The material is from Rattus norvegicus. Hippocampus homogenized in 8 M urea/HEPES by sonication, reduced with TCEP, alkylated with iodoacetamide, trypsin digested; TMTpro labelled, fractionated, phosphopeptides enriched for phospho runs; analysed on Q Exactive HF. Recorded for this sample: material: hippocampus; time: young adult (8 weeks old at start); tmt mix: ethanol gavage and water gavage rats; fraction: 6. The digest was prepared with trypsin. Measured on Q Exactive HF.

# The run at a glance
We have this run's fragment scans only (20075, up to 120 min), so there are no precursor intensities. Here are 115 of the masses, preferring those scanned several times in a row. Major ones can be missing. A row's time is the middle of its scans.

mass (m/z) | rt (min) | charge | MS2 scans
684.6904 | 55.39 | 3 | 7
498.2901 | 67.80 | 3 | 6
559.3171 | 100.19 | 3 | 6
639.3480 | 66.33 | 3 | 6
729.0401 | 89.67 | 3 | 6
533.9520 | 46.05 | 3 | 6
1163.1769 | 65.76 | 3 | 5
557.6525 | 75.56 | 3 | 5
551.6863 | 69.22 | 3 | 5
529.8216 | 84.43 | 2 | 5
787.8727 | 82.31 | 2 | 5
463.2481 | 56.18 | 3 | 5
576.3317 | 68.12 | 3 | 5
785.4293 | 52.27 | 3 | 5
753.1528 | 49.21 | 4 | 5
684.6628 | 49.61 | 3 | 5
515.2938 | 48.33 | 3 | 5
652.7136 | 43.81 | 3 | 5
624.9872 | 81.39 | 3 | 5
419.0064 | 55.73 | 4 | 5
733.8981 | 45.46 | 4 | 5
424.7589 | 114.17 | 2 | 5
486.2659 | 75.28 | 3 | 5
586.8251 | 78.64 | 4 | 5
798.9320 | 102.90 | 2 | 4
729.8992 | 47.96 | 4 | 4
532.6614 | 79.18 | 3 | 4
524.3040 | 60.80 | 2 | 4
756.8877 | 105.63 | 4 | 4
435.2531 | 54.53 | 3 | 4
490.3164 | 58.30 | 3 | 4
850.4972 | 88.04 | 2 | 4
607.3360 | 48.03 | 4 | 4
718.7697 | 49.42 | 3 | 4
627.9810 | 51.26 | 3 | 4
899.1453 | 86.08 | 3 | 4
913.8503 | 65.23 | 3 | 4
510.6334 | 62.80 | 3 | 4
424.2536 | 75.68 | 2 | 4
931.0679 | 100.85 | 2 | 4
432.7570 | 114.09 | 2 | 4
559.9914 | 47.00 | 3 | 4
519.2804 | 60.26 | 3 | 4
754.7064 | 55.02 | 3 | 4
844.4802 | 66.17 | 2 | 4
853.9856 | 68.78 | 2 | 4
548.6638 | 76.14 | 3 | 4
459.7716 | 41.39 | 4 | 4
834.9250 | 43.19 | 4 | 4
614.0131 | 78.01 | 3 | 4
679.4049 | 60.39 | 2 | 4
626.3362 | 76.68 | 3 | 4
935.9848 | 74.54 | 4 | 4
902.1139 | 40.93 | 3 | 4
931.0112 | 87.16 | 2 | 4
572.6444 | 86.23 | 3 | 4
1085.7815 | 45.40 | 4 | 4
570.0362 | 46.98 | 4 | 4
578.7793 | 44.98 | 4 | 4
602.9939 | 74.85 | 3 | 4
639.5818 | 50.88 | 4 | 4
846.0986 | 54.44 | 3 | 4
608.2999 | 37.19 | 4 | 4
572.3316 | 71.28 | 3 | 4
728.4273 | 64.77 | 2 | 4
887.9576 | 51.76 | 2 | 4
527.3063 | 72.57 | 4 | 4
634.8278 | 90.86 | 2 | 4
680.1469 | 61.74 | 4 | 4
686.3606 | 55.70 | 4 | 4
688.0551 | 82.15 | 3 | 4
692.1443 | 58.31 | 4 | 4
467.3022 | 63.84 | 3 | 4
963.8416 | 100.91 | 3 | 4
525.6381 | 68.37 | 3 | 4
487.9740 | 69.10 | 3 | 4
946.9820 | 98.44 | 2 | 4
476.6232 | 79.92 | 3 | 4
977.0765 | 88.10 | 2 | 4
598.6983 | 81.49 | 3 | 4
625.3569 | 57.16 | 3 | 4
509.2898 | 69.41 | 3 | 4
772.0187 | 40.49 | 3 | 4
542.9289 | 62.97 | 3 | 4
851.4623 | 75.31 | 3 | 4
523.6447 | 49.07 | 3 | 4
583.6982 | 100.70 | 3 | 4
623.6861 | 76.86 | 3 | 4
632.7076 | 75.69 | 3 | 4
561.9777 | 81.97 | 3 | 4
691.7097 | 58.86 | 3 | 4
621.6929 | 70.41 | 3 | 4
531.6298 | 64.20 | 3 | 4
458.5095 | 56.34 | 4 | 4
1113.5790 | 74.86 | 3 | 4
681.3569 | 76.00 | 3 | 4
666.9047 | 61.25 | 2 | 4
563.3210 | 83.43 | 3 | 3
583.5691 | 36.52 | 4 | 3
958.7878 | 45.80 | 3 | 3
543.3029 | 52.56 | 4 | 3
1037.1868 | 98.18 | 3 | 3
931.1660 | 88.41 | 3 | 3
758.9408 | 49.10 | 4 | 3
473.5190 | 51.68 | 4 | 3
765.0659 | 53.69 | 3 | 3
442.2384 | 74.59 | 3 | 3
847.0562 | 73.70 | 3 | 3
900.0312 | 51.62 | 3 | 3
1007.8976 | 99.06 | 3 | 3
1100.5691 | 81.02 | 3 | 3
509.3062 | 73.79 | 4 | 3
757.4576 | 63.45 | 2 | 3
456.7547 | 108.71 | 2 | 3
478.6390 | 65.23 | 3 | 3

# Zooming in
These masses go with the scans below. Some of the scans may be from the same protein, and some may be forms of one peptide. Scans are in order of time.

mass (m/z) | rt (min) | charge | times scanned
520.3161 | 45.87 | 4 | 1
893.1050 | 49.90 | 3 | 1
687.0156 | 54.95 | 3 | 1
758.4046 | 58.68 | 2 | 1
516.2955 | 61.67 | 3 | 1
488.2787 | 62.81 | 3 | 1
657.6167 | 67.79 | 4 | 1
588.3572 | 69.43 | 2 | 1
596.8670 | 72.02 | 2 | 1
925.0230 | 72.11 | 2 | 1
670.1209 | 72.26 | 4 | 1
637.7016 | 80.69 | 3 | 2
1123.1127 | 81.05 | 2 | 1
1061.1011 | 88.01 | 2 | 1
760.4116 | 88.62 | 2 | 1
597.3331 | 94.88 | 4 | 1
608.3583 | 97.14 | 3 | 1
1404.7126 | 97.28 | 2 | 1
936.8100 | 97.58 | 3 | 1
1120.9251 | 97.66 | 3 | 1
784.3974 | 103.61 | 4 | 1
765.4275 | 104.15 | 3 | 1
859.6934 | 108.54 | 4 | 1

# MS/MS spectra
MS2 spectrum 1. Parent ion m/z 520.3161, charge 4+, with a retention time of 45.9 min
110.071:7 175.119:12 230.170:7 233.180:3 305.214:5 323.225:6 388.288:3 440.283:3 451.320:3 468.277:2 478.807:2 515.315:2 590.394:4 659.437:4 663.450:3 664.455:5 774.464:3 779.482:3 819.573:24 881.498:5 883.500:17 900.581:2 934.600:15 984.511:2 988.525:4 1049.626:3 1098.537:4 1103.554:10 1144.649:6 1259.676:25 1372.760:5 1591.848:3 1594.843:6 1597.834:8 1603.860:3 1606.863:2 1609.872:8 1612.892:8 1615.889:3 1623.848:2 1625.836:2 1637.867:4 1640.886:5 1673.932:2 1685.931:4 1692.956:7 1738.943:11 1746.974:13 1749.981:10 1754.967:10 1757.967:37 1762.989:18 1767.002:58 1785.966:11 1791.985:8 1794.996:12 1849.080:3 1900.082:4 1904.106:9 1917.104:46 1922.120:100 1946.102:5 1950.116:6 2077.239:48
What each peak is: 175.119 = y1+ | 819.573 = y4+ | 934.600 = y5+ | 1049.626 = y6+ | 468.277 = b1+ | 900.581 = b2+ | 515.315 = b3++ | 1144.649 = b4+ | 1259.676 = b5+ | 1372.760 = b6+ | 590.394 = y2-NH3+ | 440.283 = a1+ | 305.214 = cleaved tag
Peptide candidates:
1. [TMTpro]-YK[TMTpro]EDDLVK[TMTpro]R - confident
Protein: Transmembrane protein 63B (Tmem63b, A0ABK0LLA6)

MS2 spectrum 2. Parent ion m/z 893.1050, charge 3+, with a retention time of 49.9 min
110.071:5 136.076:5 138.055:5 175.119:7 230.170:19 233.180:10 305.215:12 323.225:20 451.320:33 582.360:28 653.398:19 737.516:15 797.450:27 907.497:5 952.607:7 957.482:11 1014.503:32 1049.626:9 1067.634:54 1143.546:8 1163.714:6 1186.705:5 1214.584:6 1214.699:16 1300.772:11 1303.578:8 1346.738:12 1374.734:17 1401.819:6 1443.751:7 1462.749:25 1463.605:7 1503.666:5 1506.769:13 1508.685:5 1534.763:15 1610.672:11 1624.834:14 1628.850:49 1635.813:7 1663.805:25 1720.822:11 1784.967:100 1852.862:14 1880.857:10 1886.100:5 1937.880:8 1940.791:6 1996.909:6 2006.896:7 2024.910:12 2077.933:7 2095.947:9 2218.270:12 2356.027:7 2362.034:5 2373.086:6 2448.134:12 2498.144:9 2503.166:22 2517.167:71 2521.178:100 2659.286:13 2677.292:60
What each peak is: 451.320 = y1+ | 582.360 = y2+ | 653.398 = y3+ | 797.450 = y5+ | 957.482 = y6+ | 1014.503 = y7+ | 1143.546 = y8+ | 1303.578 = y9+ | 1463.605 = y10+ | 1610.672 = y11+ | 1940.791 = y14+ | 737.516 = b1+ | 952.607 = b3+ | 1067.634 = b4+ | 1214.699 = b5+ | 1374.734 = b6+ | 1534.763 = b7+ | 1663.805 = b8+ | 1720.822 = b9+ | 1880.857 = b10+ | 1937.880 = b11+ | 2024.910 = b12+ | 2095.947 = b13+ | 1049.626 = b4-H2O+ | 2006.896 = b12-H2O+ | 2077.933 = b13-H2O+ | 1186.705 = a5+ | 1346.738 = a6+ | 1506.769 = a7+ | 1635.813 = a8+ | 1852.862 = a10+ | 1996.909 = a12+ | 2677.292 = prec+ | 305.215 = cleaved tag
Peptide candidates:
1. [TMTpro]-K[TMTpro]SQDFC[Carbamidomethyl]C[Carbamidomethyl]EGC[Carbamidomethyl]GSAMK[TMTpro] - confident
Protein: Ubiquitin-conjugating enzyme E2, J1 (Ube2j1, A0A8I6A9S4)

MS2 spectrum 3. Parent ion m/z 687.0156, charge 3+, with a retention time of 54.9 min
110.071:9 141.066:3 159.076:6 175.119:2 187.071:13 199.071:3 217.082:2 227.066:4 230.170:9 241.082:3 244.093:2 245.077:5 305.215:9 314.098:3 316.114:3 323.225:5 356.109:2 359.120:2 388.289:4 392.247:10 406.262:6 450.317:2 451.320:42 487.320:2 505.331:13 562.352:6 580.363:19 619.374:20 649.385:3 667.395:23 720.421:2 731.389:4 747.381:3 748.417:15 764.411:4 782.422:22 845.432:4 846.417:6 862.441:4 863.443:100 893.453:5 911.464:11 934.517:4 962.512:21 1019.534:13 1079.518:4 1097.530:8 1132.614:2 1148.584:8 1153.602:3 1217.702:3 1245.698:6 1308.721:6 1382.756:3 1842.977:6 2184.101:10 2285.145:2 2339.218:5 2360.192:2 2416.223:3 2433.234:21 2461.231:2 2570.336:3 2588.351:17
What each peak is: 451.320 = y1+ | 580.363 = y2+ | 667.395 = y3+ | 782.422 = y4+ | 911.464 = y5+ | 1097.530 = y7+ | 392.247 = b1+ | 505.331 = b2+ | 619.374 = b3+ | 748.417 = b4+ | 863.443 = b5+ | 962.512 = b6+ | 1019.534 = b7+ | 1148.584 = b8+ | 562.352 = y2-H2O+ | 649.385 = y3-H2O+ | 764.411 = y4-H2O+ | 893.453 = y5-H2O+ | 1079.518 = y7-H2O+ | 487.320 = b2-H2O+ | 731.389 = b4-NH3+ | 845.432 = b5-H2O+ | 846.417 = b5-NH3+ | 720.421 = a4+ | 934.517 = a6+ | 159.076 = internal GE-CO | 187.071 = internal GE | 199.071 = internal SE-H2O | 217.082 = internal SE | 227.066 = internal ED-H2O | 244.093 = internal NE | 245.077 = internal ED | 316.114 = internal GEE | 359.120 = internal NED | 305.215 = cleaved tag
Peptide candidates:
1. [TMTpro]-SLNEDVGEEDSEK[TMTpro] - confident
Protein: Regulator of G-protein signaling 12 (Rgs12, O08774)

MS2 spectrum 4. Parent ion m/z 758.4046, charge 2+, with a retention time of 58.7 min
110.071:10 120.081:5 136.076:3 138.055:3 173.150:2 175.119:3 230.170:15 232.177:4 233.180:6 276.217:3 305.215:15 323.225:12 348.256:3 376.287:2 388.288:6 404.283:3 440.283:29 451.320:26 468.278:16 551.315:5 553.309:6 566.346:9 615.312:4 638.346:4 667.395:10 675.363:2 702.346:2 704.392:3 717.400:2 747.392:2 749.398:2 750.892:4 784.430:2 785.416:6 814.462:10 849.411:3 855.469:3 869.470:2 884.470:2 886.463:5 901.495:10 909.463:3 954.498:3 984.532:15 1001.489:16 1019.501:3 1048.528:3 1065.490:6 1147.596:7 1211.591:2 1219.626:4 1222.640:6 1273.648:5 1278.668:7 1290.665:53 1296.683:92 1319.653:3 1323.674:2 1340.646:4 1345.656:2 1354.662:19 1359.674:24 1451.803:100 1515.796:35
What each peak is: 451.320 = y1+ | 566.346 = y2+ | 667.395 = y3+ | 814.462 = y4+ | 901.495 = y5+ | 1048.528 = y6+ | 468.278 = b1+ | 615.312 = b2+ | 702.346 = b3+ | 849.411 = b4+ | 1065.490 = b6+ | 884.470 = y5-NH3+ | 984.532 = y6-CH4SO+ | 551.315 = b2-CH4SO+ | 638.346 = b3-CH4SO+ | 785.416 = b4-CH4SO+ | 886.463 = b5-CH4SO+ | 1001.489 = b6-CH4SO+ | 440.283 = a1+ | 749.398 = prec-H2O++ | 1515.796 = prec+ | 120.081 = immonium F | 136.076 = immonium Y | 305.215 = cleaved tag
Peptide candidates:
1. [TMTpro]-YM[Oxidation]SFTDK[TMTpro] - confident
Protein: Serine/threonine-protein kinase PAK 1 (Pak1, P35465)

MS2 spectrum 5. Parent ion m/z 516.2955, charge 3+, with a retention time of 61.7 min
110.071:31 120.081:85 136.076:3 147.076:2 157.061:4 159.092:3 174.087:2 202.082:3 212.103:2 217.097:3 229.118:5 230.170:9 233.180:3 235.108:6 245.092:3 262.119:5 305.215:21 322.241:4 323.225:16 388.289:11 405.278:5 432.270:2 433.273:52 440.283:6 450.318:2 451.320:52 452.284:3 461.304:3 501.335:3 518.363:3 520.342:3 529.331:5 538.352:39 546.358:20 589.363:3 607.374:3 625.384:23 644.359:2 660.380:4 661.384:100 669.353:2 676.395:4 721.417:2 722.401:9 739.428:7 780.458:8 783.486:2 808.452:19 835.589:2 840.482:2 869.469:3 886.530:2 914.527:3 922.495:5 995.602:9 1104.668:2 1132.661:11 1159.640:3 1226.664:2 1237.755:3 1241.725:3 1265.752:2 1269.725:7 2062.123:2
What each peak is: 451.320 = y1+ | 538.352 = y2+ | 625.384 = y3+ | 739.428 = y4+ | 433.273 = b1+ | 546.358 = b2+ | 661.384 = b3+ | 808.452 = b4+ | 922.495 = b5+ | 520.342 = y2-H2O+ | 607.374 = y3-H2O+ | 721.417 = y4-H2O+ | 722.401 = y4-NH3+ | 869.469 = y5-NH3+ | 529.331 = b2-NH3+ | 644.359 = b3-NH3+ | 405.278 = a1+ | 518.363 = a2+ | 780.458 = a4+ | 174.087 = internal NS-CO | 202.082 = internal NS | 229.118 = internal LD | 262.119 = internal FN | 120.081 = immonium F | 305.215 = cleaved tag
Peptide candidates:
1. [TMTpro]-QLDFNSSK[TMTpro] - confident
Protein: Coatomer subunit alpha (Copa, G3V6T1)

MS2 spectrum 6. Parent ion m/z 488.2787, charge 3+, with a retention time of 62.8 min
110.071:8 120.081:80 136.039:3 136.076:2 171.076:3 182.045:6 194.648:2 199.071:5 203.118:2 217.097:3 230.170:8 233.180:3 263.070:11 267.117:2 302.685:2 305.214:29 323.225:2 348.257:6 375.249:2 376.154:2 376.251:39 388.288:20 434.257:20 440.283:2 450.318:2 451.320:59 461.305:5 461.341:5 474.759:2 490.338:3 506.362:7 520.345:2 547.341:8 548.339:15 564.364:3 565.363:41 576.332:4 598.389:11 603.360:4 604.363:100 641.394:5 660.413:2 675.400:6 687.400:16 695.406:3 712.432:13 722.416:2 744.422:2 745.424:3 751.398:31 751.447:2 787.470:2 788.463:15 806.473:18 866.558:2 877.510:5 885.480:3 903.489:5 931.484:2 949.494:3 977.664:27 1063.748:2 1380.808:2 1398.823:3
What each peak is: 451.320 = y1+ | 565.363 = y2+ | 712.432 = y3+ | 376.251 = b1+ | 604.363 = b3+ | 751.398 = b4+ | 548.339 = y2-NH3+ | 695.406 = y3-NH3+ | 687.400 = b4-CH4SO+ | 348.257 = a1+ | 461.341 = a2+ | 263.070 = internal DM[Oxidation] | 376.154 = internal IDM[Oxidation] | 120.081 = immonium F | 305.214 = cleaved tag
Peptide candidates:
1. [TMTpro]-AIDM[Oxidation]FNK[TMTpro] - confident
Protein: Mitochondrial import receptor subunit TOM70 (Tomm70, Q75Q39)

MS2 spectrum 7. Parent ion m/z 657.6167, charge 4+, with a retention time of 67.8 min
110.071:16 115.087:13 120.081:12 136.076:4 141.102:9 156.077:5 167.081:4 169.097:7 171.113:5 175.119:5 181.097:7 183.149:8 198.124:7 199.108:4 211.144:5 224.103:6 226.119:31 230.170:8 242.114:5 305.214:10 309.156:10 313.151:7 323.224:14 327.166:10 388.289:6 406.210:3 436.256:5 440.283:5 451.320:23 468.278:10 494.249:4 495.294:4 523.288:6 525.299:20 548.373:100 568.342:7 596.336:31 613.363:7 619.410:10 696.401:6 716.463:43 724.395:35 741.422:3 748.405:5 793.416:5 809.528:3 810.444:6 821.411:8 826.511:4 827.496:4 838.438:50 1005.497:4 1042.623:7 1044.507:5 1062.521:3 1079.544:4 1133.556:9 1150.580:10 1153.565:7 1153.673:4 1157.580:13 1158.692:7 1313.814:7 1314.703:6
What each peak is: 451.320 = y1+ | 548.373 = y2+ | 619.410 = y3+ | 716.463 = y4+ | 1042.623 = y7+ | 468.278 = b1+ | 525.299 = b2+ | 596.336 = b3+ | 724.395 = b4+ | 838.438 = b5+ | 1079.544 = b8+ | 1150.580 = b9+ | 827.496 = y5-NH3+ | 821.411 = b5-NH3+ | 1005.497 = b7-NH3+ | 1062.521 = b8-NH3+ | 1133.556 = b9-NH3+ | 440.283 = a1+ | 568.342 = a3+ | 696.401 = a4+ | 810.444 = a5+ | 141.102 = internal AP-CO | 169.097 = internal AP | 171.113 = internal PT-CO | 181.097 = internal PT-H2O | 183.149 = internal PL-CO | 198.124 = internal PQ-CO | 199.108 = internal PT | 211.144 = internal PL | 224.103 = internal PSG-H2O | 226.119 = internal PQ | 242.114 = internal PSG | 309.156 = internal QPT-H2O | 313.151 = internal PSGA | 327.166 = internal QPT | 436.256 = internal PLPQ | 523.288 = internal PSGAPL | 136.076 = immonium Y | 305.214 = cleaved tag
Peptide candidates:
1. [TMTpro]-YGAQNPSGAPLPQPTQPAPK[TMTpro] - confident
Protein: Ubiquitin-conjugating enzyme E2, J1 (Ube2j1, A0A8I6A9S4)

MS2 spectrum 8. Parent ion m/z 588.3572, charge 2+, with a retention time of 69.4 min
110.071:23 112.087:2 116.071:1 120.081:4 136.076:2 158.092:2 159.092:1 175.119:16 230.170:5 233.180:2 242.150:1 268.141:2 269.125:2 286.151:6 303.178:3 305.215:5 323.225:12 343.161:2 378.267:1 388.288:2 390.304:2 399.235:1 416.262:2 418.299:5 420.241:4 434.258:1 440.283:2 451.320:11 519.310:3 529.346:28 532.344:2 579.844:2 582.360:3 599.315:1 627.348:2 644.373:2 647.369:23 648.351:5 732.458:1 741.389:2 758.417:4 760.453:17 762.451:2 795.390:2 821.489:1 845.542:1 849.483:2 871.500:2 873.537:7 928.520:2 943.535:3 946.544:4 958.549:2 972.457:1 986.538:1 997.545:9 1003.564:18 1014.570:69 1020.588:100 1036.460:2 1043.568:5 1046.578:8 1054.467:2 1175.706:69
What each peak is: 175.119 = y1+ | 303.178 = y2+ | 416.262 = y3+ | 529.346 = y4+ | 644.373 = y5+ | 758.417 = y6+ | 418.299 = b1+ | 532.344 = b2+ | 647.369 = b3+ | 760.453 = b4+ | 873.537 = b5+ | 158.092 = y1-NH3+ | 286.151 = y2-NH3+ | 399.235 = y3-NH3+ | 627.348 = y5-NH3+ | 741.389 = y6-NH3+ | 390.304 = a1+ | 732.458 = a4+ | 845.542 = a5+ | 579.844 = prec-NH3++ | 1175.706 = prec+ | 343.161 = internal NDL | 112.087 = immonium R-NH3 | 305.215 = cleaved tag
Peptide candidates:
1. [TMTpro]-LNDLIQR - confident
Protein: Coatomer subunit alpha (Copa, G3V6T1)

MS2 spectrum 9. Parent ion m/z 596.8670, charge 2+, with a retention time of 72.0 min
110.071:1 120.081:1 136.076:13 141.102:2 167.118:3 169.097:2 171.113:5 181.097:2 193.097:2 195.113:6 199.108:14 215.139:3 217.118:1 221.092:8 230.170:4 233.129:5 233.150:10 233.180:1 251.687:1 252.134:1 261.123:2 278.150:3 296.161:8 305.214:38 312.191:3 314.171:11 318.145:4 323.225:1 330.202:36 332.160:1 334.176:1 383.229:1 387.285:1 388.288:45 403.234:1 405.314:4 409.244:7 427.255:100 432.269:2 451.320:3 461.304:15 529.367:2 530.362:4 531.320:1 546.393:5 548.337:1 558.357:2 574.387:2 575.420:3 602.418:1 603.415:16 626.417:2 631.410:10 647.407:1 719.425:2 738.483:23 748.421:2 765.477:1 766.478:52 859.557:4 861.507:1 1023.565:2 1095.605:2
What each peak is: 233.150 = y2+ | 330.202 = y3+ | 427.255 = y4+ | 859.557 = y5+ | 221.092 = b2+ | 334.176 = b3+ | 766.478 = b4+ | 432.269 = b5++ | 531.320 = b7++ | 215.139 = y2-H2O+ | 312.191 = y3-H2O+ | 409.244 = y4-H2O+ | 193.097 = a2+ | 738.483 = a4+ | 167.118 = internal PP-CO | 171.113 = internal GL | 181.097 = internal PT-H2O | 195.113 = internal PP | 199.108 = internal PT | 278.150 = internal PPT-H2O | 296.161 = internal PPT | 530.362 = internal K[TMTpro]P | 546.393 = internal LK[TMTpro] | 603.415 = internal GLK[TMTpro] | 136.076 = immonium Y | 305.214 = cleaved tag
Peptide candidates:
1. YGLK[TMTpro]PPTL - confident
Protein: Mitochondrial import receptor subunit TOM70 (Tomm70, Q75Q39)

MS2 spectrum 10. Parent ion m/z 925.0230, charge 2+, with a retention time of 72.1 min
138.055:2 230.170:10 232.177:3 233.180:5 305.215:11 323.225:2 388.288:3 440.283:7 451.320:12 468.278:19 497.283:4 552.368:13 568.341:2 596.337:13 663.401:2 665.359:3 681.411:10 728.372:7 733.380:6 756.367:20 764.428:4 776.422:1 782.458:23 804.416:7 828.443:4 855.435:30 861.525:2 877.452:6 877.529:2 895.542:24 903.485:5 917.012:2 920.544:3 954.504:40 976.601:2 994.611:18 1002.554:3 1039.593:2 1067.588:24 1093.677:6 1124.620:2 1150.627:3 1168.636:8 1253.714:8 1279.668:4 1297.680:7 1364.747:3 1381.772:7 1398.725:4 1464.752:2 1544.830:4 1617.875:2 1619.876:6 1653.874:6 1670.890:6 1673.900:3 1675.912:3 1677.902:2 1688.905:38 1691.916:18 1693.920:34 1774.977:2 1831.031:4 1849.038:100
What each peak is: 451.320 = y1+ | 552.368 = y2+ | 681.411 = y3+ | 782.458 = y4+ | 895.542 = y5+ | 994.611 = y6+ | 1093.677 = y7+ | 1253.714 = y8+ | 1381.772 = y9+ | 468.278 = b1+ | 596.337 = b2+ | 756.367 = b3+ | 855.435 = b4+ | 954.504 = b5+ | 1067.588 = b6+ | 1168.636 = b7+ | 1297.680 = b8+ | 1398.725 = b9+ | 663.401 = y3-H2O+ | 877.529 = y5-H2O+ | 976.601 = y6-H2O+ | 1364.747 = y9-NH3+ | 1150.627 = b7-H2O+ | 1279.668 = b8-H2O+ | 440.283 = a1+ | 568.341 = a2+ | 728.372 = a3+ | 1039.593 = a6+ | 1849.038 = prec+ | 305.215 = cleaved tag
Peptide candidates:
1. [TMTpro]-YQC[Carbamidomethyl]VVLTETK[TMTpro] - confident
Protein: Ubiquitin-like modifier activating enzyme 6 (Uba6, A0ABK0LTY5)

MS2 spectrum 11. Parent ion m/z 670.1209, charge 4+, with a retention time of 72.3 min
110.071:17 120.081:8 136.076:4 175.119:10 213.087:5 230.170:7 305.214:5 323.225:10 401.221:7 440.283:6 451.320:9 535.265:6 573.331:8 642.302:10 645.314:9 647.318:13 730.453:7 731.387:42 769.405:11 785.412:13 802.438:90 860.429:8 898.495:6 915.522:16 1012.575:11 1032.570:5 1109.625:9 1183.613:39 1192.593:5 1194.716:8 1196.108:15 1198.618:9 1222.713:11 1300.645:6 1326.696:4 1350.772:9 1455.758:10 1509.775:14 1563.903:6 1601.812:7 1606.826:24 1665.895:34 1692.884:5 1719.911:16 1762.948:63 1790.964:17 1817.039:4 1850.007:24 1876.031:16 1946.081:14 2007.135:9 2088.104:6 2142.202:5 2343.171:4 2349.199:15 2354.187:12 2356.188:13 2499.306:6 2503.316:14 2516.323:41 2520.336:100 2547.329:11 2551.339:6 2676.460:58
What each peak is: nothing assigned
Peptide candidates: none found

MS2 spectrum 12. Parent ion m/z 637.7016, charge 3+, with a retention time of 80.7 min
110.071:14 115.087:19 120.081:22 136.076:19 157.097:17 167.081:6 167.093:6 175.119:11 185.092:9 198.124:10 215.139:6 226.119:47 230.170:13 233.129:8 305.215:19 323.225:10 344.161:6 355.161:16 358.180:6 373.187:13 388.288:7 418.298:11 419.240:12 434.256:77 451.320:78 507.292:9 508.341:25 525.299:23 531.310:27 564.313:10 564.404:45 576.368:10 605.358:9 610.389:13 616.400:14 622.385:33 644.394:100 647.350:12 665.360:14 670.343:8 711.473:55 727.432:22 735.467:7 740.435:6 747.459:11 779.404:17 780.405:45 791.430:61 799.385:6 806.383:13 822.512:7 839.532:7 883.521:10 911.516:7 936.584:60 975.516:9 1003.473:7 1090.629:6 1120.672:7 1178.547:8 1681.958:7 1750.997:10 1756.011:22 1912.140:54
What each peak is: 451.320 = y1+ | 564.404 = y2+ | 711.473 = y3+ | 839.532 = y4+ | 936.584 = y5+ | 1120.672 = y7+ | 434.256 = b1+ | 531.310 = b2+ | 644.394 = b3+ | 791.430 = b4+ | 975.516 = b6+ | 822.512 = y4-NH3+ | 727.432 = b4-CH4SO+ | 911.516 = b6-CH4SO+ | 616.400 = a3+ | 157.097 = internal PS-CO | 167.081 = internal PS-H2O | 185.092 = internal PS | 198.124 = internal PQ-CO | 226.119 = internal PQ | 358.180 = internal PLM[Oxidation] | 373.187 = internal PQF | 120.081 = immonium F | 305.215 = cleaved tag
Peptide candidates:
1. [TMTpro]-EPLM[Oxidation]PSPQFIK[TMTpro] - confident
Protein: Mitochondrial import receptor subunit TOM70 (Tomm70, Q75Q39)

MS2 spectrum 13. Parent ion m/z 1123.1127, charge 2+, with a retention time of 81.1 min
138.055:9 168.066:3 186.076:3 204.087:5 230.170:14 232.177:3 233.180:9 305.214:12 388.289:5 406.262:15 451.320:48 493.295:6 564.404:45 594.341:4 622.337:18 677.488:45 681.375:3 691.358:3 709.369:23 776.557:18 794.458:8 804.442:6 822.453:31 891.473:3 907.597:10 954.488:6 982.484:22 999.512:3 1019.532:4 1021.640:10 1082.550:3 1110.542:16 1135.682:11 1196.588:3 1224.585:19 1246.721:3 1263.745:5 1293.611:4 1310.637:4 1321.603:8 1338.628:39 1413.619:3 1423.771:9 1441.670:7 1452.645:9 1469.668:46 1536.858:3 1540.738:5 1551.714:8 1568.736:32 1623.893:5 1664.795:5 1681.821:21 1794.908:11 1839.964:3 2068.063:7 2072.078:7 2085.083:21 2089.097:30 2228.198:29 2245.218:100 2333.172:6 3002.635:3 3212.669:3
What each peak is: 451.320 = y1+ | 564.404 = y2+ | 677.488 = y3+ | 776.557 = y4+ | 907.597 = y5+ | 1021.640 = y6+ | 1135.682 = y7+ | 1263.745 = y8+ | 1423.771 = y9+ | 1536.858 = y10+ | 1623.893 = y11+ | 1839.964 = y13+ | 406.262 = b1+ | 493.295 = b2+ | 622.337 = b3+ | 709.369 = b4+ | 822.453 = b5+ | 982.484 = b6+ | 1110.542 = b7+ | 1224.585 = b8+ | 1338.628 = b9+ | 1469.668 = b10+ | 1568.736 = b11+ | 1681.821 = b12+ | 1794.908 = b13+ | 1246.721 = y8-NH3+ | 691.358 = b4-H2O+ | 804.442 = b5-H2O+ | 1321.603 = b9-NH3+ | 1452.645 = b10-NH3+ | 1551.714 = b11-NH3+ | 1664.795 = b12-NH3+ | 594.341 = a3+ | 681.375 = a4+ | 794.458 = a5+ | 954.488 = a6+ | 1082.550 = a7+ | 1196.588 = a8+ | 1310.637 = a9+ | 1441.670 = a10+ | 1540.738 = a11+ | 2245.218 = prec+ | 305.214 = cleaved tag
Peptide candidates:
1. [TMTpro]-TSESLC[Carbamidomethyl]QNNMVILK[TMTpro] - confident
Protein: Exportin-1 (Xpo1, Q80U96)

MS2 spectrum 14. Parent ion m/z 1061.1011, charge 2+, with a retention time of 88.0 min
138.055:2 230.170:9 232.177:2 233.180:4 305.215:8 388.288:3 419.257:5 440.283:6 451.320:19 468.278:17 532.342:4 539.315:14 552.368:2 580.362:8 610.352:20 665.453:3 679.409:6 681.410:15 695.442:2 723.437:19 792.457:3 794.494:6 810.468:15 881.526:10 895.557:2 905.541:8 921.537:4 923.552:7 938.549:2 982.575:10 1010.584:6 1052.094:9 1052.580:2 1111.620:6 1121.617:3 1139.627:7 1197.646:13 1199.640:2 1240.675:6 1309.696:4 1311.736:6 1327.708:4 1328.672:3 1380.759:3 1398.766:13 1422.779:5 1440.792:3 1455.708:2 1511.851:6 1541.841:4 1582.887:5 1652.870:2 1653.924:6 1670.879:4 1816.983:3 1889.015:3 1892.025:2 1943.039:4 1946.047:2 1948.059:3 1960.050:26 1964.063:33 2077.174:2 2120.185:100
What each peak is: 451.320 = y1+ | 580.362 = y2+ | 681.410 = y3+ | 794.494 = y4+ | 881.526 = y5+ | 982.575 = y6+ | 1111.620 = y7+ | 1311.736 = y9+ | 1398.766 = y10+ | 1511.851 = y11+ | 1582.887 = y12+ | 1653.924 = y13+ | 468.278 = b1+ | 539.315 = b2+ | 610.352 = b3+ | 723.437 = b4+ | 810.468 = b5+ | 923.552 = b6+ | 1010.584 = b7+ | 1139.627 = b8+ | 1240.675 = b9+ | 1327.708 = b10+ | 1440.792 = b11+ | 1541.841 = b12+ | 1670.879 = b13+ | 1380.759 = y10-H2O+ | 792.457 = b5-H2O+ | 905.541 = b6-H2O+ | 1121.617 = b8-H2O+ | 1309.696 = b10-H2O+ | 1422.779 = b11-H2O+ | 1652.870 = b13-H2O+ | 440.283 = a1+ | 695.442 = a4+ | 895.557 = a6+ | 1052.094 = prec-H2O++ | 1052.580 = prec-NH3++ | 305.215 = cleaved tag
Peptide candidates:
1. [TMTpro]-YAALSLSETSLTEK[TMTpro] - confident
Protein: Apical junction component 1 homolog (Ajm1, D3ZTF0)

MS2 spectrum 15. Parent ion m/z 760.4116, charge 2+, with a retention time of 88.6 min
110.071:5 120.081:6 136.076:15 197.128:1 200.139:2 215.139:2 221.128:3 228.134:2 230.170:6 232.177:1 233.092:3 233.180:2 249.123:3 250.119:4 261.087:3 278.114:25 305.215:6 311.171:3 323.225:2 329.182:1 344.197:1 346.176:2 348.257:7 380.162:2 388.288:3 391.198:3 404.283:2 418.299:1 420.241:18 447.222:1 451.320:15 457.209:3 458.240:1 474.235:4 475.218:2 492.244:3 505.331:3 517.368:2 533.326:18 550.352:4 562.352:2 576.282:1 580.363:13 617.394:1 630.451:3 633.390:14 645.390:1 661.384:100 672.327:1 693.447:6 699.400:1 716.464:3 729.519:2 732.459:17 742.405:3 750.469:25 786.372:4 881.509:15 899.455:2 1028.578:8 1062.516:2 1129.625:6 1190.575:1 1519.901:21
What each peak is: 451.320 = y1+ | 580.363 = y2+ | 693.447 = y3+ | 750.469 = y4+ | 881.509 = y5+ | 1028.578 = y6+ | 1129.625 = y7+ | 278.114 = b2+ | 391.198 = b3+ | 492.244 = b4+ | 562.352 = y2-H2O+ | 732.459 = y4-H2O+ | 261.087 = b2-NH3+ | 474.235 = b4-H2O+ | 475.218 = b4-NH3+ | 250.119 = a2+ | 311.171 = internal NIT-H2O | 329.182 = internal NIT | 380.162 = internal TFM | 120.081 = immonium F | 136.076 = immonium Y | 305.215 = cleaved tag
Peptide candidates:
1. YNITFMGLEK[TMTpro] - confident
Protein: Histone deacetylase 11 (Hdac11, A0ABK0KYX2)

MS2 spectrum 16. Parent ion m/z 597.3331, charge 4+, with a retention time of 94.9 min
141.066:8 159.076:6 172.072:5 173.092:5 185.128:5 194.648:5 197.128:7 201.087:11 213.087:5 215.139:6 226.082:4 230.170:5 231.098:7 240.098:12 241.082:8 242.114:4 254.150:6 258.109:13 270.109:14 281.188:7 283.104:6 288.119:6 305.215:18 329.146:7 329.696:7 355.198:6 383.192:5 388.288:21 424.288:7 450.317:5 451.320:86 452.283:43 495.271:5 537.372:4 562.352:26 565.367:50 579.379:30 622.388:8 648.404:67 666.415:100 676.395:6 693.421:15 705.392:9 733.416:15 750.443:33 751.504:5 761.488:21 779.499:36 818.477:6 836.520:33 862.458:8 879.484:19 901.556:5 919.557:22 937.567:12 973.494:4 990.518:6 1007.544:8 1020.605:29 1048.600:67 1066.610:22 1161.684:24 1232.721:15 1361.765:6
What each peak is: 451.320 = y1+ | 579.379 = y2+ | 693.421 = y3+ | 750.443 = y4+ | 879.484 = y5+ | 1007.544 = y6+ | 452.283 = b1+ | 565.367 = b2+ | 666.415 = b3+ | 779.499 = b4+ | 836.520 = b5+ | 937.567 = b6+ | 1066.610 = b7+ | 562.352 = y2-NH3+ | 676.395 = y3-NH3+ | 733.416 = y4-NH3+ | 862.458 = y5-NH3+ | 990.518 = y6-NH3+ | 495.271 = y6-H2O++ | 648.404 = b3-H2O+ | 761.488 = b4-H2O+ | 919.557 = b6-H2O+ | 1048.600 = b7-H2O+ | 1161.684 = b8-H2O+ | 1232.721 = b9-H2O+ | 1361.765 = b10-H2O+ | 424.288 = a1+ | 537.372 = a2+ | 751.504 = a4+ | 141.066 = internal GT-H2O | 159.076 = internal GT | 172.072 = internal GN | 173.092 = internal AE-CO | 185.128 = internal IA | 197.128 = internal IT-H2O | 201.087 = internal AE | 213.087 = internal TE-H2O | 215.139 = internal IT | 231.098 = internal TE | 240.098 = internal EQ-H2O | 258.109 = internal EQ | 270.109 = internal GTE-H2O | 288.119 = internal GTE | 329.146 = internal AEQ | 305.215 = cleaved tag
Peptide candidates:
1. [TMTpro]-FITLGTEIAEQEGNQK[TMTpro] - confident
Protein: Potassium voltage-gated channel subfamily A member 1 (Kcna1, P10499)

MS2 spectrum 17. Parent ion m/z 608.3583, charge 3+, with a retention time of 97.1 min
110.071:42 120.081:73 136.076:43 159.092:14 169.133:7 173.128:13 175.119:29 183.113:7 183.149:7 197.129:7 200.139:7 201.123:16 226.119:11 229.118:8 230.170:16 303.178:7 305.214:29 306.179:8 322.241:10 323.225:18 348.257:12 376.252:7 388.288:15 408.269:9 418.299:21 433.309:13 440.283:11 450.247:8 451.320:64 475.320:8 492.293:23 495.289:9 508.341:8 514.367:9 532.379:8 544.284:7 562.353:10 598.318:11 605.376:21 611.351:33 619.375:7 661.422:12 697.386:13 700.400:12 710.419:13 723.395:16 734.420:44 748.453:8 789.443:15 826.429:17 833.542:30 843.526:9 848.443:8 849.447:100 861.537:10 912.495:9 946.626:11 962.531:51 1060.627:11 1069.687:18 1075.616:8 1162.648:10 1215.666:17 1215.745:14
What each peak is: 175.119 = y1+ | 492.293 = y4+ | 605.376 = y5+ | 734.420 = y6+ | 849.447 = y7+ | 962.531 = y8+ | 1075.616 = y9+ | 1162.648 = y10+ | 532.379 = b2+ | 661.422 = b3+ | 748.453 = b4+ | 861.537 = b5+ | 514.367 = b2-H2O+ | 843.526 = b5-H2O+ | 833.542 = a5+ | 120.081 = immonium F | 305.214 = cleaved tag
Peptide candidates:
1. K[TMTpro]VESLLDELAFVR - likely
2. [TMTpro]-KVESLLDELAFVR - unlikely
Positional isomers that this scan does not fully resolve.
Protein: Alpha-internexin (Ina, P23565)

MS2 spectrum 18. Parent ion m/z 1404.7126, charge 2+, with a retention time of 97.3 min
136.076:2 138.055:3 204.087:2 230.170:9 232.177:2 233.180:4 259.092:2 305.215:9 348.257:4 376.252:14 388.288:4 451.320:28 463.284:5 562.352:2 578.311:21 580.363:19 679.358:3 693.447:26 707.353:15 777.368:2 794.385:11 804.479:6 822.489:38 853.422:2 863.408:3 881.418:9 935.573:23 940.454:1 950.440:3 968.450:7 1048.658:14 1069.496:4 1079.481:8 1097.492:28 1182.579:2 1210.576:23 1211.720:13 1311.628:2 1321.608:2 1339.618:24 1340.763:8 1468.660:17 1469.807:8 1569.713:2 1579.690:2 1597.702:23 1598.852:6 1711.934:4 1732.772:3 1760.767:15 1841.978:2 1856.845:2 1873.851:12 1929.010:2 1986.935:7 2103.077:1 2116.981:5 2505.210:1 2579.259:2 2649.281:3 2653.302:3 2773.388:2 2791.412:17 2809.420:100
What each peak is: 451.320 = y1+ | 580.363 = y2+ | 693.447 = y3+ | 822.489 = y4+ | 935.573 = y5+ | 1048.658 = y6+ | 1211.720 = y7+ | 1340.763 = y8+ | 1469.807 = y9+ | 1598.852 = y10+ | 1711.934 = y11+ | 376.252 = b1+ | 463.284 = b2+ | 578.311 = b3+ | 707.353 = b4+ | 794.385 = b5+ | 881.418 = b6+ | 968.450 = b7+ | 1097.492 = b8+ | 1210.576 = b9+ | 1339.618 = b10+ | 1468.660 = b11+ | 1597.702 = b12+ | 1760.767 = b13+ | 1873.851 = b14+ | 1986.935 = b15+ | 562.352 = y2-H2O+ | 804.479 = y4-H2O+ | 863.408 = b6-H2O+ | 950.440 = b7-H2O+ | 1079.481 = b8-H2O+ | 1321.608 = b10-H2O+ | 1579.690 = b12-H2O+ | 348.257 = a1+ | 679.358 = a4+ | 853.422 = a6+ | 940.454 = a7+ | 1069.496 = a8+ | 1182.579 = a9+ | 1311.628 = a10+ | 1569.713 = a12+ | 1732.772 = a13+ | 259.092 = internal EE | 136.076 = immonium Y | 305.215 = cleaved tag
Peptide candidates:
1. [TMTpro]-ASDESSSELEEEYLIELEK[TMTpro] - confident
Protein: Tetratricopeptide repeat domain 1 (Ttc1, A0ABK0LFF9)

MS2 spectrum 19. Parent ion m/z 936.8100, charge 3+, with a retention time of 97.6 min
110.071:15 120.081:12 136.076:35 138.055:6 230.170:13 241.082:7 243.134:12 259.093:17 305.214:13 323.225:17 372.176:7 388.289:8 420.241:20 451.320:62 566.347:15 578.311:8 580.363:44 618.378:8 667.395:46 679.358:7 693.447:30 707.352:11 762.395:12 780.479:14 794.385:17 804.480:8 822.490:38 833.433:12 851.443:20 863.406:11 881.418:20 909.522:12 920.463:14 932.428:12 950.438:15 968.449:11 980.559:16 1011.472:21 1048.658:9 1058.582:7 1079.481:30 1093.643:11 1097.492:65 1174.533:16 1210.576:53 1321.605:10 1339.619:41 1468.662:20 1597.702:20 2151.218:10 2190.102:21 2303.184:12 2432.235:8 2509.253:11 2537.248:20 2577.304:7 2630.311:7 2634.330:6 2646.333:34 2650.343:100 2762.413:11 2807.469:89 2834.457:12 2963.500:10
The same neutral mass as scan 18, at another charge and at about the same time. Recurring here: scan 18's b10+, b11+, b12+, y1+, y2+, y3+, y4+ and y6+.
What each peak is: 451.320 = y1+ | 580.363 = y2+ | 693.447 = y3+ | 822.490 = y4+ | 1048.658 = y6+ | 578.311 = b3+ | 707.352 = b4+ | 794.385 = b5+ | 881.418 = b6+ | 968.449 = b7+ | 1097.492 = b8+ | 1210.576 = b9+ | 1339.619 = b10+ | 1468.662 = b11+ | 1597.702 = b12+ | 804.480 = y4-H2O+ | 863.406 = b6-H2O+ | 950.438 = b7-H2O+ | 1079.481 = b8-H2O+ | 1321.605 = b10-H2O+ | 679.358 = a4+ | 241.082 = internal EE-H2O | 243.134 = internal EL | 259.093 = internal EE | 372.176 = internal ELE | 136.076 = immonium Y | 305.214 = cleaved tag
Peptide candidates:
1. [TMTpro]-ASDESSSELEEEYLIELEK[TMTpro] - confident
Protein: Tetratricopeptide repeat domain 1 (Ttc1, A0ABK0LFF9)

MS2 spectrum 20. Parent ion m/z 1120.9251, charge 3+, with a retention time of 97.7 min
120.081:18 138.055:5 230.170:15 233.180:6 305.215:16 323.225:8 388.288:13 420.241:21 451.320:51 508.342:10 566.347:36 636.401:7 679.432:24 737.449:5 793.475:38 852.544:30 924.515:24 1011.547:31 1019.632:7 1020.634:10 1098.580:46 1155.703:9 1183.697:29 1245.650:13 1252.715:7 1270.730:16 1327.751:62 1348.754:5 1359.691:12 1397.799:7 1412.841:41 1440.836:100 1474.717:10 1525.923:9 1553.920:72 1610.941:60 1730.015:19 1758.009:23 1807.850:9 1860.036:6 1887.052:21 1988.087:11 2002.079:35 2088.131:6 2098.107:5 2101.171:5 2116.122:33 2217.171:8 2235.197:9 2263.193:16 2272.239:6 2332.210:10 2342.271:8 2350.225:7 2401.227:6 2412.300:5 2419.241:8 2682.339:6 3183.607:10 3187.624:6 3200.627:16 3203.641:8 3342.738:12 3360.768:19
What each peak is: 451.320 = y1+ | 566.347 = y2+ | 679.432 = y3+ | 793.475 = y4+ | 924.515 = y5+ | 1011.547 = y6+ | 1098.580 = y7+ | 1245.650 = y8+ | 1359.691 = y9+ | 1474.717 = y10+ | 1807.850 = y13+ | 420.241 = b1+ | 852.544 = b2+ | 1020.634 = b4+ | 1183.697 = b5+ | 1270.730 = b6+ | 1327.751 = b7+ | 1440.836 = b8+ | 1553.920 = b9+ | 1610.941 = b10+ | 1758.009 = b11+ | 1887.052 = b12+ | 2002.079 = b13+ | 2116.122 = b14+ | 2263.193 = b15+ | 2350.225 = b16+ | 2682.339 = b19+ | 1252.715 = b6-H2O+ | 2098.107 = b14-H2O+ | 2332.210 = b16-H2O+ | 2419.241 = b17-H2O+ | 1155.703 = a5+ | 1412.841 = a8+ | 1525.923 = a9+ | 1730.015 = a11+ | 2088.131 = a14+ | 2235.197 = a15+ | 3360.768 = prec+ | 120.081 = immonium F | 305.215 = cleaved tag
Peptide candidates:
1. [TMTpro]-DK[TMTpro]PAYSGLLGFEDNFSSMNLDK[TMTpro] - confident
Protein: Inositol polyphosphate 5-phosphatase OCRL (Ocrl, D3ZGS3)

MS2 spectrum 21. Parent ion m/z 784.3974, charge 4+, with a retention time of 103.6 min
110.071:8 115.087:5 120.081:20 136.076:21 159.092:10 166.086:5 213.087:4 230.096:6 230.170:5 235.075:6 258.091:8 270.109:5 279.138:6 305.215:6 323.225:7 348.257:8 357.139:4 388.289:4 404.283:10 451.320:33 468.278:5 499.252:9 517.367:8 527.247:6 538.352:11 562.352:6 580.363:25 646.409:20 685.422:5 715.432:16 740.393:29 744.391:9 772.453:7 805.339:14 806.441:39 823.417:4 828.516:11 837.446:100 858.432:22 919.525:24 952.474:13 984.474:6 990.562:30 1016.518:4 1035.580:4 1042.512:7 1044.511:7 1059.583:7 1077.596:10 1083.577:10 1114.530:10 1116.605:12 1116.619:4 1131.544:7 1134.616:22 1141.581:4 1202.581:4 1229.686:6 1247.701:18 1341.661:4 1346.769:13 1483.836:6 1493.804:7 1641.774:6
What each peak is: 451.320 = y1+ | 580.363 = y2+ | 740.393 = y3+ | 837.446 = y4+ | 952.474 = y5+ | 1641.774 = y12+ | 404.283 = b1+ | 517.367 = b2+ | 646.409 = b3+ | 806.441 = b4+ | 919.525 = b5+ | 990.562 = b6+ | 1077.596 = b7+ | 1134.616 = b8+ | 1247.701 = b9+ | 1346.769 = b10+ | 1493.804 = b11+ | 562.352 = y2-H2O+ | 1059.583 = b7-H2O+ | 1116.605 = b8-H2O+ | 1229.686 = b9-H2O+ | 213.087 = internal PD | 230.096 = internal PC[Carbamidomethyl]-CO | 258.091 = internal PC[Carbamidomethyl] | 270.109 = internal PDG | 357.139 = internal PDGS | 527.247 = internal PDGSGI | 136.076 = immonium Y | 305.215 = cleaved tag
Peptide candidates:
1. [TMTpro]-VLEC[Carbamidomethyl]LASGIVM[Oxidation]PDGSGIYDPC[Carbamidomethyl]EK[TMTpro] - confident
Protein: Interleukin enhancer-binding factor 3 (Ilf3, Q9JIL3)

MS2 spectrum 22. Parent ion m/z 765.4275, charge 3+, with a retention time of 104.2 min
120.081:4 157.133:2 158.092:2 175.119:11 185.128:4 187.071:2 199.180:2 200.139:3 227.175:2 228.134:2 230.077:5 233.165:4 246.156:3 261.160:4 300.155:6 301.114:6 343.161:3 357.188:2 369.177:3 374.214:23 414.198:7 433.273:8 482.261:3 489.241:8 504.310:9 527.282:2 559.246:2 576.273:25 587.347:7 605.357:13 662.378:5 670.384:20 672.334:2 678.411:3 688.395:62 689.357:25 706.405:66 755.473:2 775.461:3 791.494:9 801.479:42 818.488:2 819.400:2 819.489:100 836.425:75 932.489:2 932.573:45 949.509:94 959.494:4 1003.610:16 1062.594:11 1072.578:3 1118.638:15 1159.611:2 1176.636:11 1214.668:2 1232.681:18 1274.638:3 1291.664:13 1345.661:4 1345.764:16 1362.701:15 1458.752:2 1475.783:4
What each peak is: 175.119 = y1+ | 246.156 = y2+ | 374.214 = y3+ | 489.241 = y4+ | 576.273 = y5+ | 689.357 = y6+ | 836.425 = y7+ | 949.509 = y8+ | 1062.594 = y9+ | 1176.636 = y10+ | 1291.664 = y11+ | 1362.701 = y12+ | 1475.783 = y13+ | 433.273 = b1+ | 504.310 = b2+ | 605.357 = b3+ | 706.405 = b4+ | 819.489 = b5+ | 932.573 = b6+ | 1003.610 = b7+ | 1118.638 = b8+ | 1232.681 = b9+ | 1345.764 = b10+ | 158.092 = y1-NH3+ | 357.188 = y3-NH3+ | 559.246 = y5-NH3+ | 672.334 = y6-NH3+ | 819.400 = y7-NH3+ | 932.489 = y8-NH3+ | 1159.611 = y10-NH3+ | 1274.638 = y11-NH3+ | 1458.752 = y13-NH3+ | 587.347 = b3-H2O+ | 688.395 = b4-H2O+ | 801.479 = b5-H2O+ | 1214.668 = b9-H2O+ | 678.411 = a4+ | 791.494 = a5+ | 157.133 = internal IA-CO | 185.128 = internal IA | 187.071 = internal AD | 199.180 = internal II-CO | 200.139 = internal NI-CO | 227.175 = internal II | 228.134 = internal NI | 230.077 = internal DN | 233.165 = internal IF-CO | 261.160 = internal IF | 300.155 = internal IAD | 301.114 = internal ADN | 343.161 = internal DNI | 414.198 = internal IADN | 120.081 = immonium F
Peptide candidates:
1. [TMTpro]-QATTIIADNIIFLSDQAR - confident
Protein: Single-stranded DNA-binding protein, mitochondrial (Ssbp1, P28042)

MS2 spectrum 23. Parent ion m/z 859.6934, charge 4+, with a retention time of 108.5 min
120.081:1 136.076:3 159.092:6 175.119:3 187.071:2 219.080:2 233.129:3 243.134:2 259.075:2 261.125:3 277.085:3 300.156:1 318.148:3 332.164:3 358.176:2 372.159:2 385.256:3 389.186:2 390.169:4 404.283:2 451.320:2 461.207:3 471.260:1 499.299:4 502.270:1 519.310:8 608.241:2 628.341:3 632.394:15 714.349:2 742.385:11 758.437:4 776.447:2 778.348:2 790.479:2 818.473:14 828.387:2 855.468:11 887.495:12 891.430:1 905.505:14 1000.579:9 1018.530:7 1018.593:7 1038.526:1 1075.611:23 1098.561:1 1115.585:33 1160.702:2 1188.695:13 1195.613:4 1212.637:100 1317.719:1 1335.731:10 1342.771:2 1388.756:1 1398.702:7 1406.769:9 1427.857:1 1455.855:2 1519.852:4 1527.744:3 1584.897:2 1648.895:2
What each peak is: 175.119 = y1+ | 385.256 = y3+ | 499.299 = y4+ | 628.341 = y5+ | 742.385 = y6+ | 855.468 = y7+ | 1018.530 = y8+ | 1115.585 = y9+ | 1212.637 = y10+ | 1398.702 = y12+ | 1527.744 = y13+ | 404.283 = b1+ | 519.310 = b2+ | 632.394 = b3+ | 818.473 = b4+ | 905.505 = b5+ | 1018.593 = b6+ | 1075.611 = b7+ | 1188.695 = b8+ | 1335.731 = b9+ | 1406.769 = b10+ | 1519.852 = b11+ | 1648.895 = b12+ | 1098.561 = y9-NH3+ | 1195.613 = y10-NH3+ | 887.495 = b5-H2O+ | 1000.579 = b6-H2O+ | 1317.719 = b9-H2O+ | 1342.771 = b10-CH4SO+ | 1388.756 = b10-H2O+ | 1455.855 = b11-CH4SO+ | 1584.897 = b12-CH4SO+ | 790.479 = a4+ | 1160.702 = a8+ | 187.071 = internal EG | 219.080 = internal M[Oxidation]A | 243.134 = internal IE | 259.075 = internal EM[Oxidation]-H2O | 261.125 = internal IM[Oxidation] | 277.085 = internal EM[Oxidation] | 300.156 = internal IEG | 318.148 = internal GIM[Oxidation] | 332.164 = internal IM[Oxidation]A | 358.176 = internal PPY | 372.159 = internal IEM[Oxidation]-H2O | 389.186 = internal GIM[Oxidation]A | 390.169 = internal IEM[Oxidation] | 461.207 = internal M[Oxidation]AIE | 471.260 = internal PPYL | 714.349 = internal PPYLNE | 136.076 = immonium Y | 159.092 = immonium W
Peptide candidates:
1. [TMTpro]-VDIWSLGIM[Oxidation]AIEM[Oxidation]IEGEPPYLNENPLR - confident
Protein: Serine/threonine-protein kinase PAK 1 (Pak1, P35465)

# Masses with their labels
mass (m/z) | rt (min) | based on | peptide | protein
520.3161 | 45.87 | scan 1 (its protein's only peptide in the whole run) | [TMTpro]-YK[TMTpro]EDDLVK[TMTpro]R | Tmem63b (rests on one peptide)
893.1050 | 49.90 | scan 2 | [TMTpro]-K[TMTpro]SQDFC[Carbamidomethyl]C[Carbamidomethyl]EGC[Carbamidomethyl]GSAMK[TMTpro] | Ube2j1
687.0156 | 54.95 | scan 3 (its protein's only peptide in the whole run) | [TMTpro]-SLNEDVGEEDSEK[TMTpro] | Rgs12 (rests on one peptide)
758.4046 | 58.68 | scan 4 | [TMTpro]-YM[Oxidation]SFTDK[TMTpro] | Pak1
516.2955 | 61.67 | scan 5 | [TMTpro]-QLDFNSSK[TMTpro] | Copa
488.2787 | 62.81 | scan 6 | [TMTpro]-AIDM[Oxidation]FNK[TMTpro] | Tomm70
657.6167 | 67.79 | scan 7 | [TMTpro]-YGAQNPSGAPLPQPTQPAPK[TMTpro] | Ube2j1
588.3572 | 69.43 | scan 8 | [TMTpro]-LNDLIQR | Copa
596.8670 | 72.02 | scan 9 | YGLK[TMTpro]PPTL | Tomm70
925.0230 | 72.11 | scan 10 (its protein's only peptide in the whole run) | [TMTpro]-YQC[Carbamidomethyl]VVLTETK[TMTpro] | Uba6 (rests on one peptide)
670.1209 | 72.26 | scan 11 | not assigned | -
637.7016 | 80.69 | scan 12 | [TMTpro]-EPLM[Oxidation]PSPQFIK[TMTpro] | Tomm70
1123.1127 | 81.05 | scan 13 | [TMTpro]-TSESLC[Carbamidomethyl]QNNMVILK[TMTpro] | Xpo1
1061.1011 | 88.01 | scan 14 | [TMTpro]-YAALSLSETSLTEK[TMTpro] | Ajm1
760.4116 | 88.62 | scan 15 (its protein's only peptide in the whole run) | YNITFMGLEK[TMTpro] | Hdac11 (rests on one peptide)
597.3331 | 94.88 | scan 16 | [TMTpro]-FITLGTEIAEQEGNQK[TMTpro] | Kcna1
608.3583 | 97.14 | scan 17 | K[TMTpro]VESLLDELAFVR (site uncertain) | Ina
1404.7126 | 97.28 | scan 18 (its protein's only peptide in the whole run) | [TMTpro]-ASDESSSELEEEYLIELEK[TMTpro] | Ttc1 (rests on one peptide)
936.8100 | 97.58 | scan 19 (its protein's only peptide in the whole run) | [TMTpro]-ASDESSSELEEEYLIELEK[TMTpro] | Ttc1 (rests on one peptide)
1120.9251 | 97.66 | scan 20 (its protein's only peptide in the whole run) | [TMTpro]-DK[TMTpro]PAYSGLLGFEDNFSSMNLDK[TMTpro] | Ocrl (rests on one peptide)
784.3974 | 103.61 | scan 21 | [TMTpro]-VLEC[Carbamidomethyl]LASGIVM[Oxidation]PDGSGIYDPC[Carbamidomethyl]EK[TMTpro] | Ilf3
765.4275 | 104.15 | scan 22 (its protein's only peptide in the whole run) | [TMTpro]-QATTIIADNIIFLSDQAR | Ssbp1 (rests on one peptide)
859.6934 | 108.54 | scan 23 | [TMTpro]-VDIWSLGIM[Oxidation]AIEM[Oxidation]IEGEPPYLNENPLR | Pak1

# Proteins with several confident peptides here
- Scans 2 and 7: 2 peptides of Ubiquitin-conjugating enzyme E2, J1 (Ube2j1, A0A8I6A9S4). These scans cover residues 143-157 and 227-246 of its 318 residues.
- Scans 4 and 23: 2 peptides of Serine/threonine-protein kinase PAK 1 (Pak1, P35465). These scans cover residues 142-148 and 444-470 of its 544 residues.
- Scans 5 and 8: 2 peptides of Coatomer subunit alpha (Copa, G3V6T1). These scans cover residues 346-353 and 1006-1012 of its 1227 residues.
- Scans 6, 9 and 12: 3 peptides of Mitochondrial import receptor subunit TOM70 (Tomm70, Q75Q39). These scans cover residues 250-260, 566-572 and 603-610 of its 610 residues.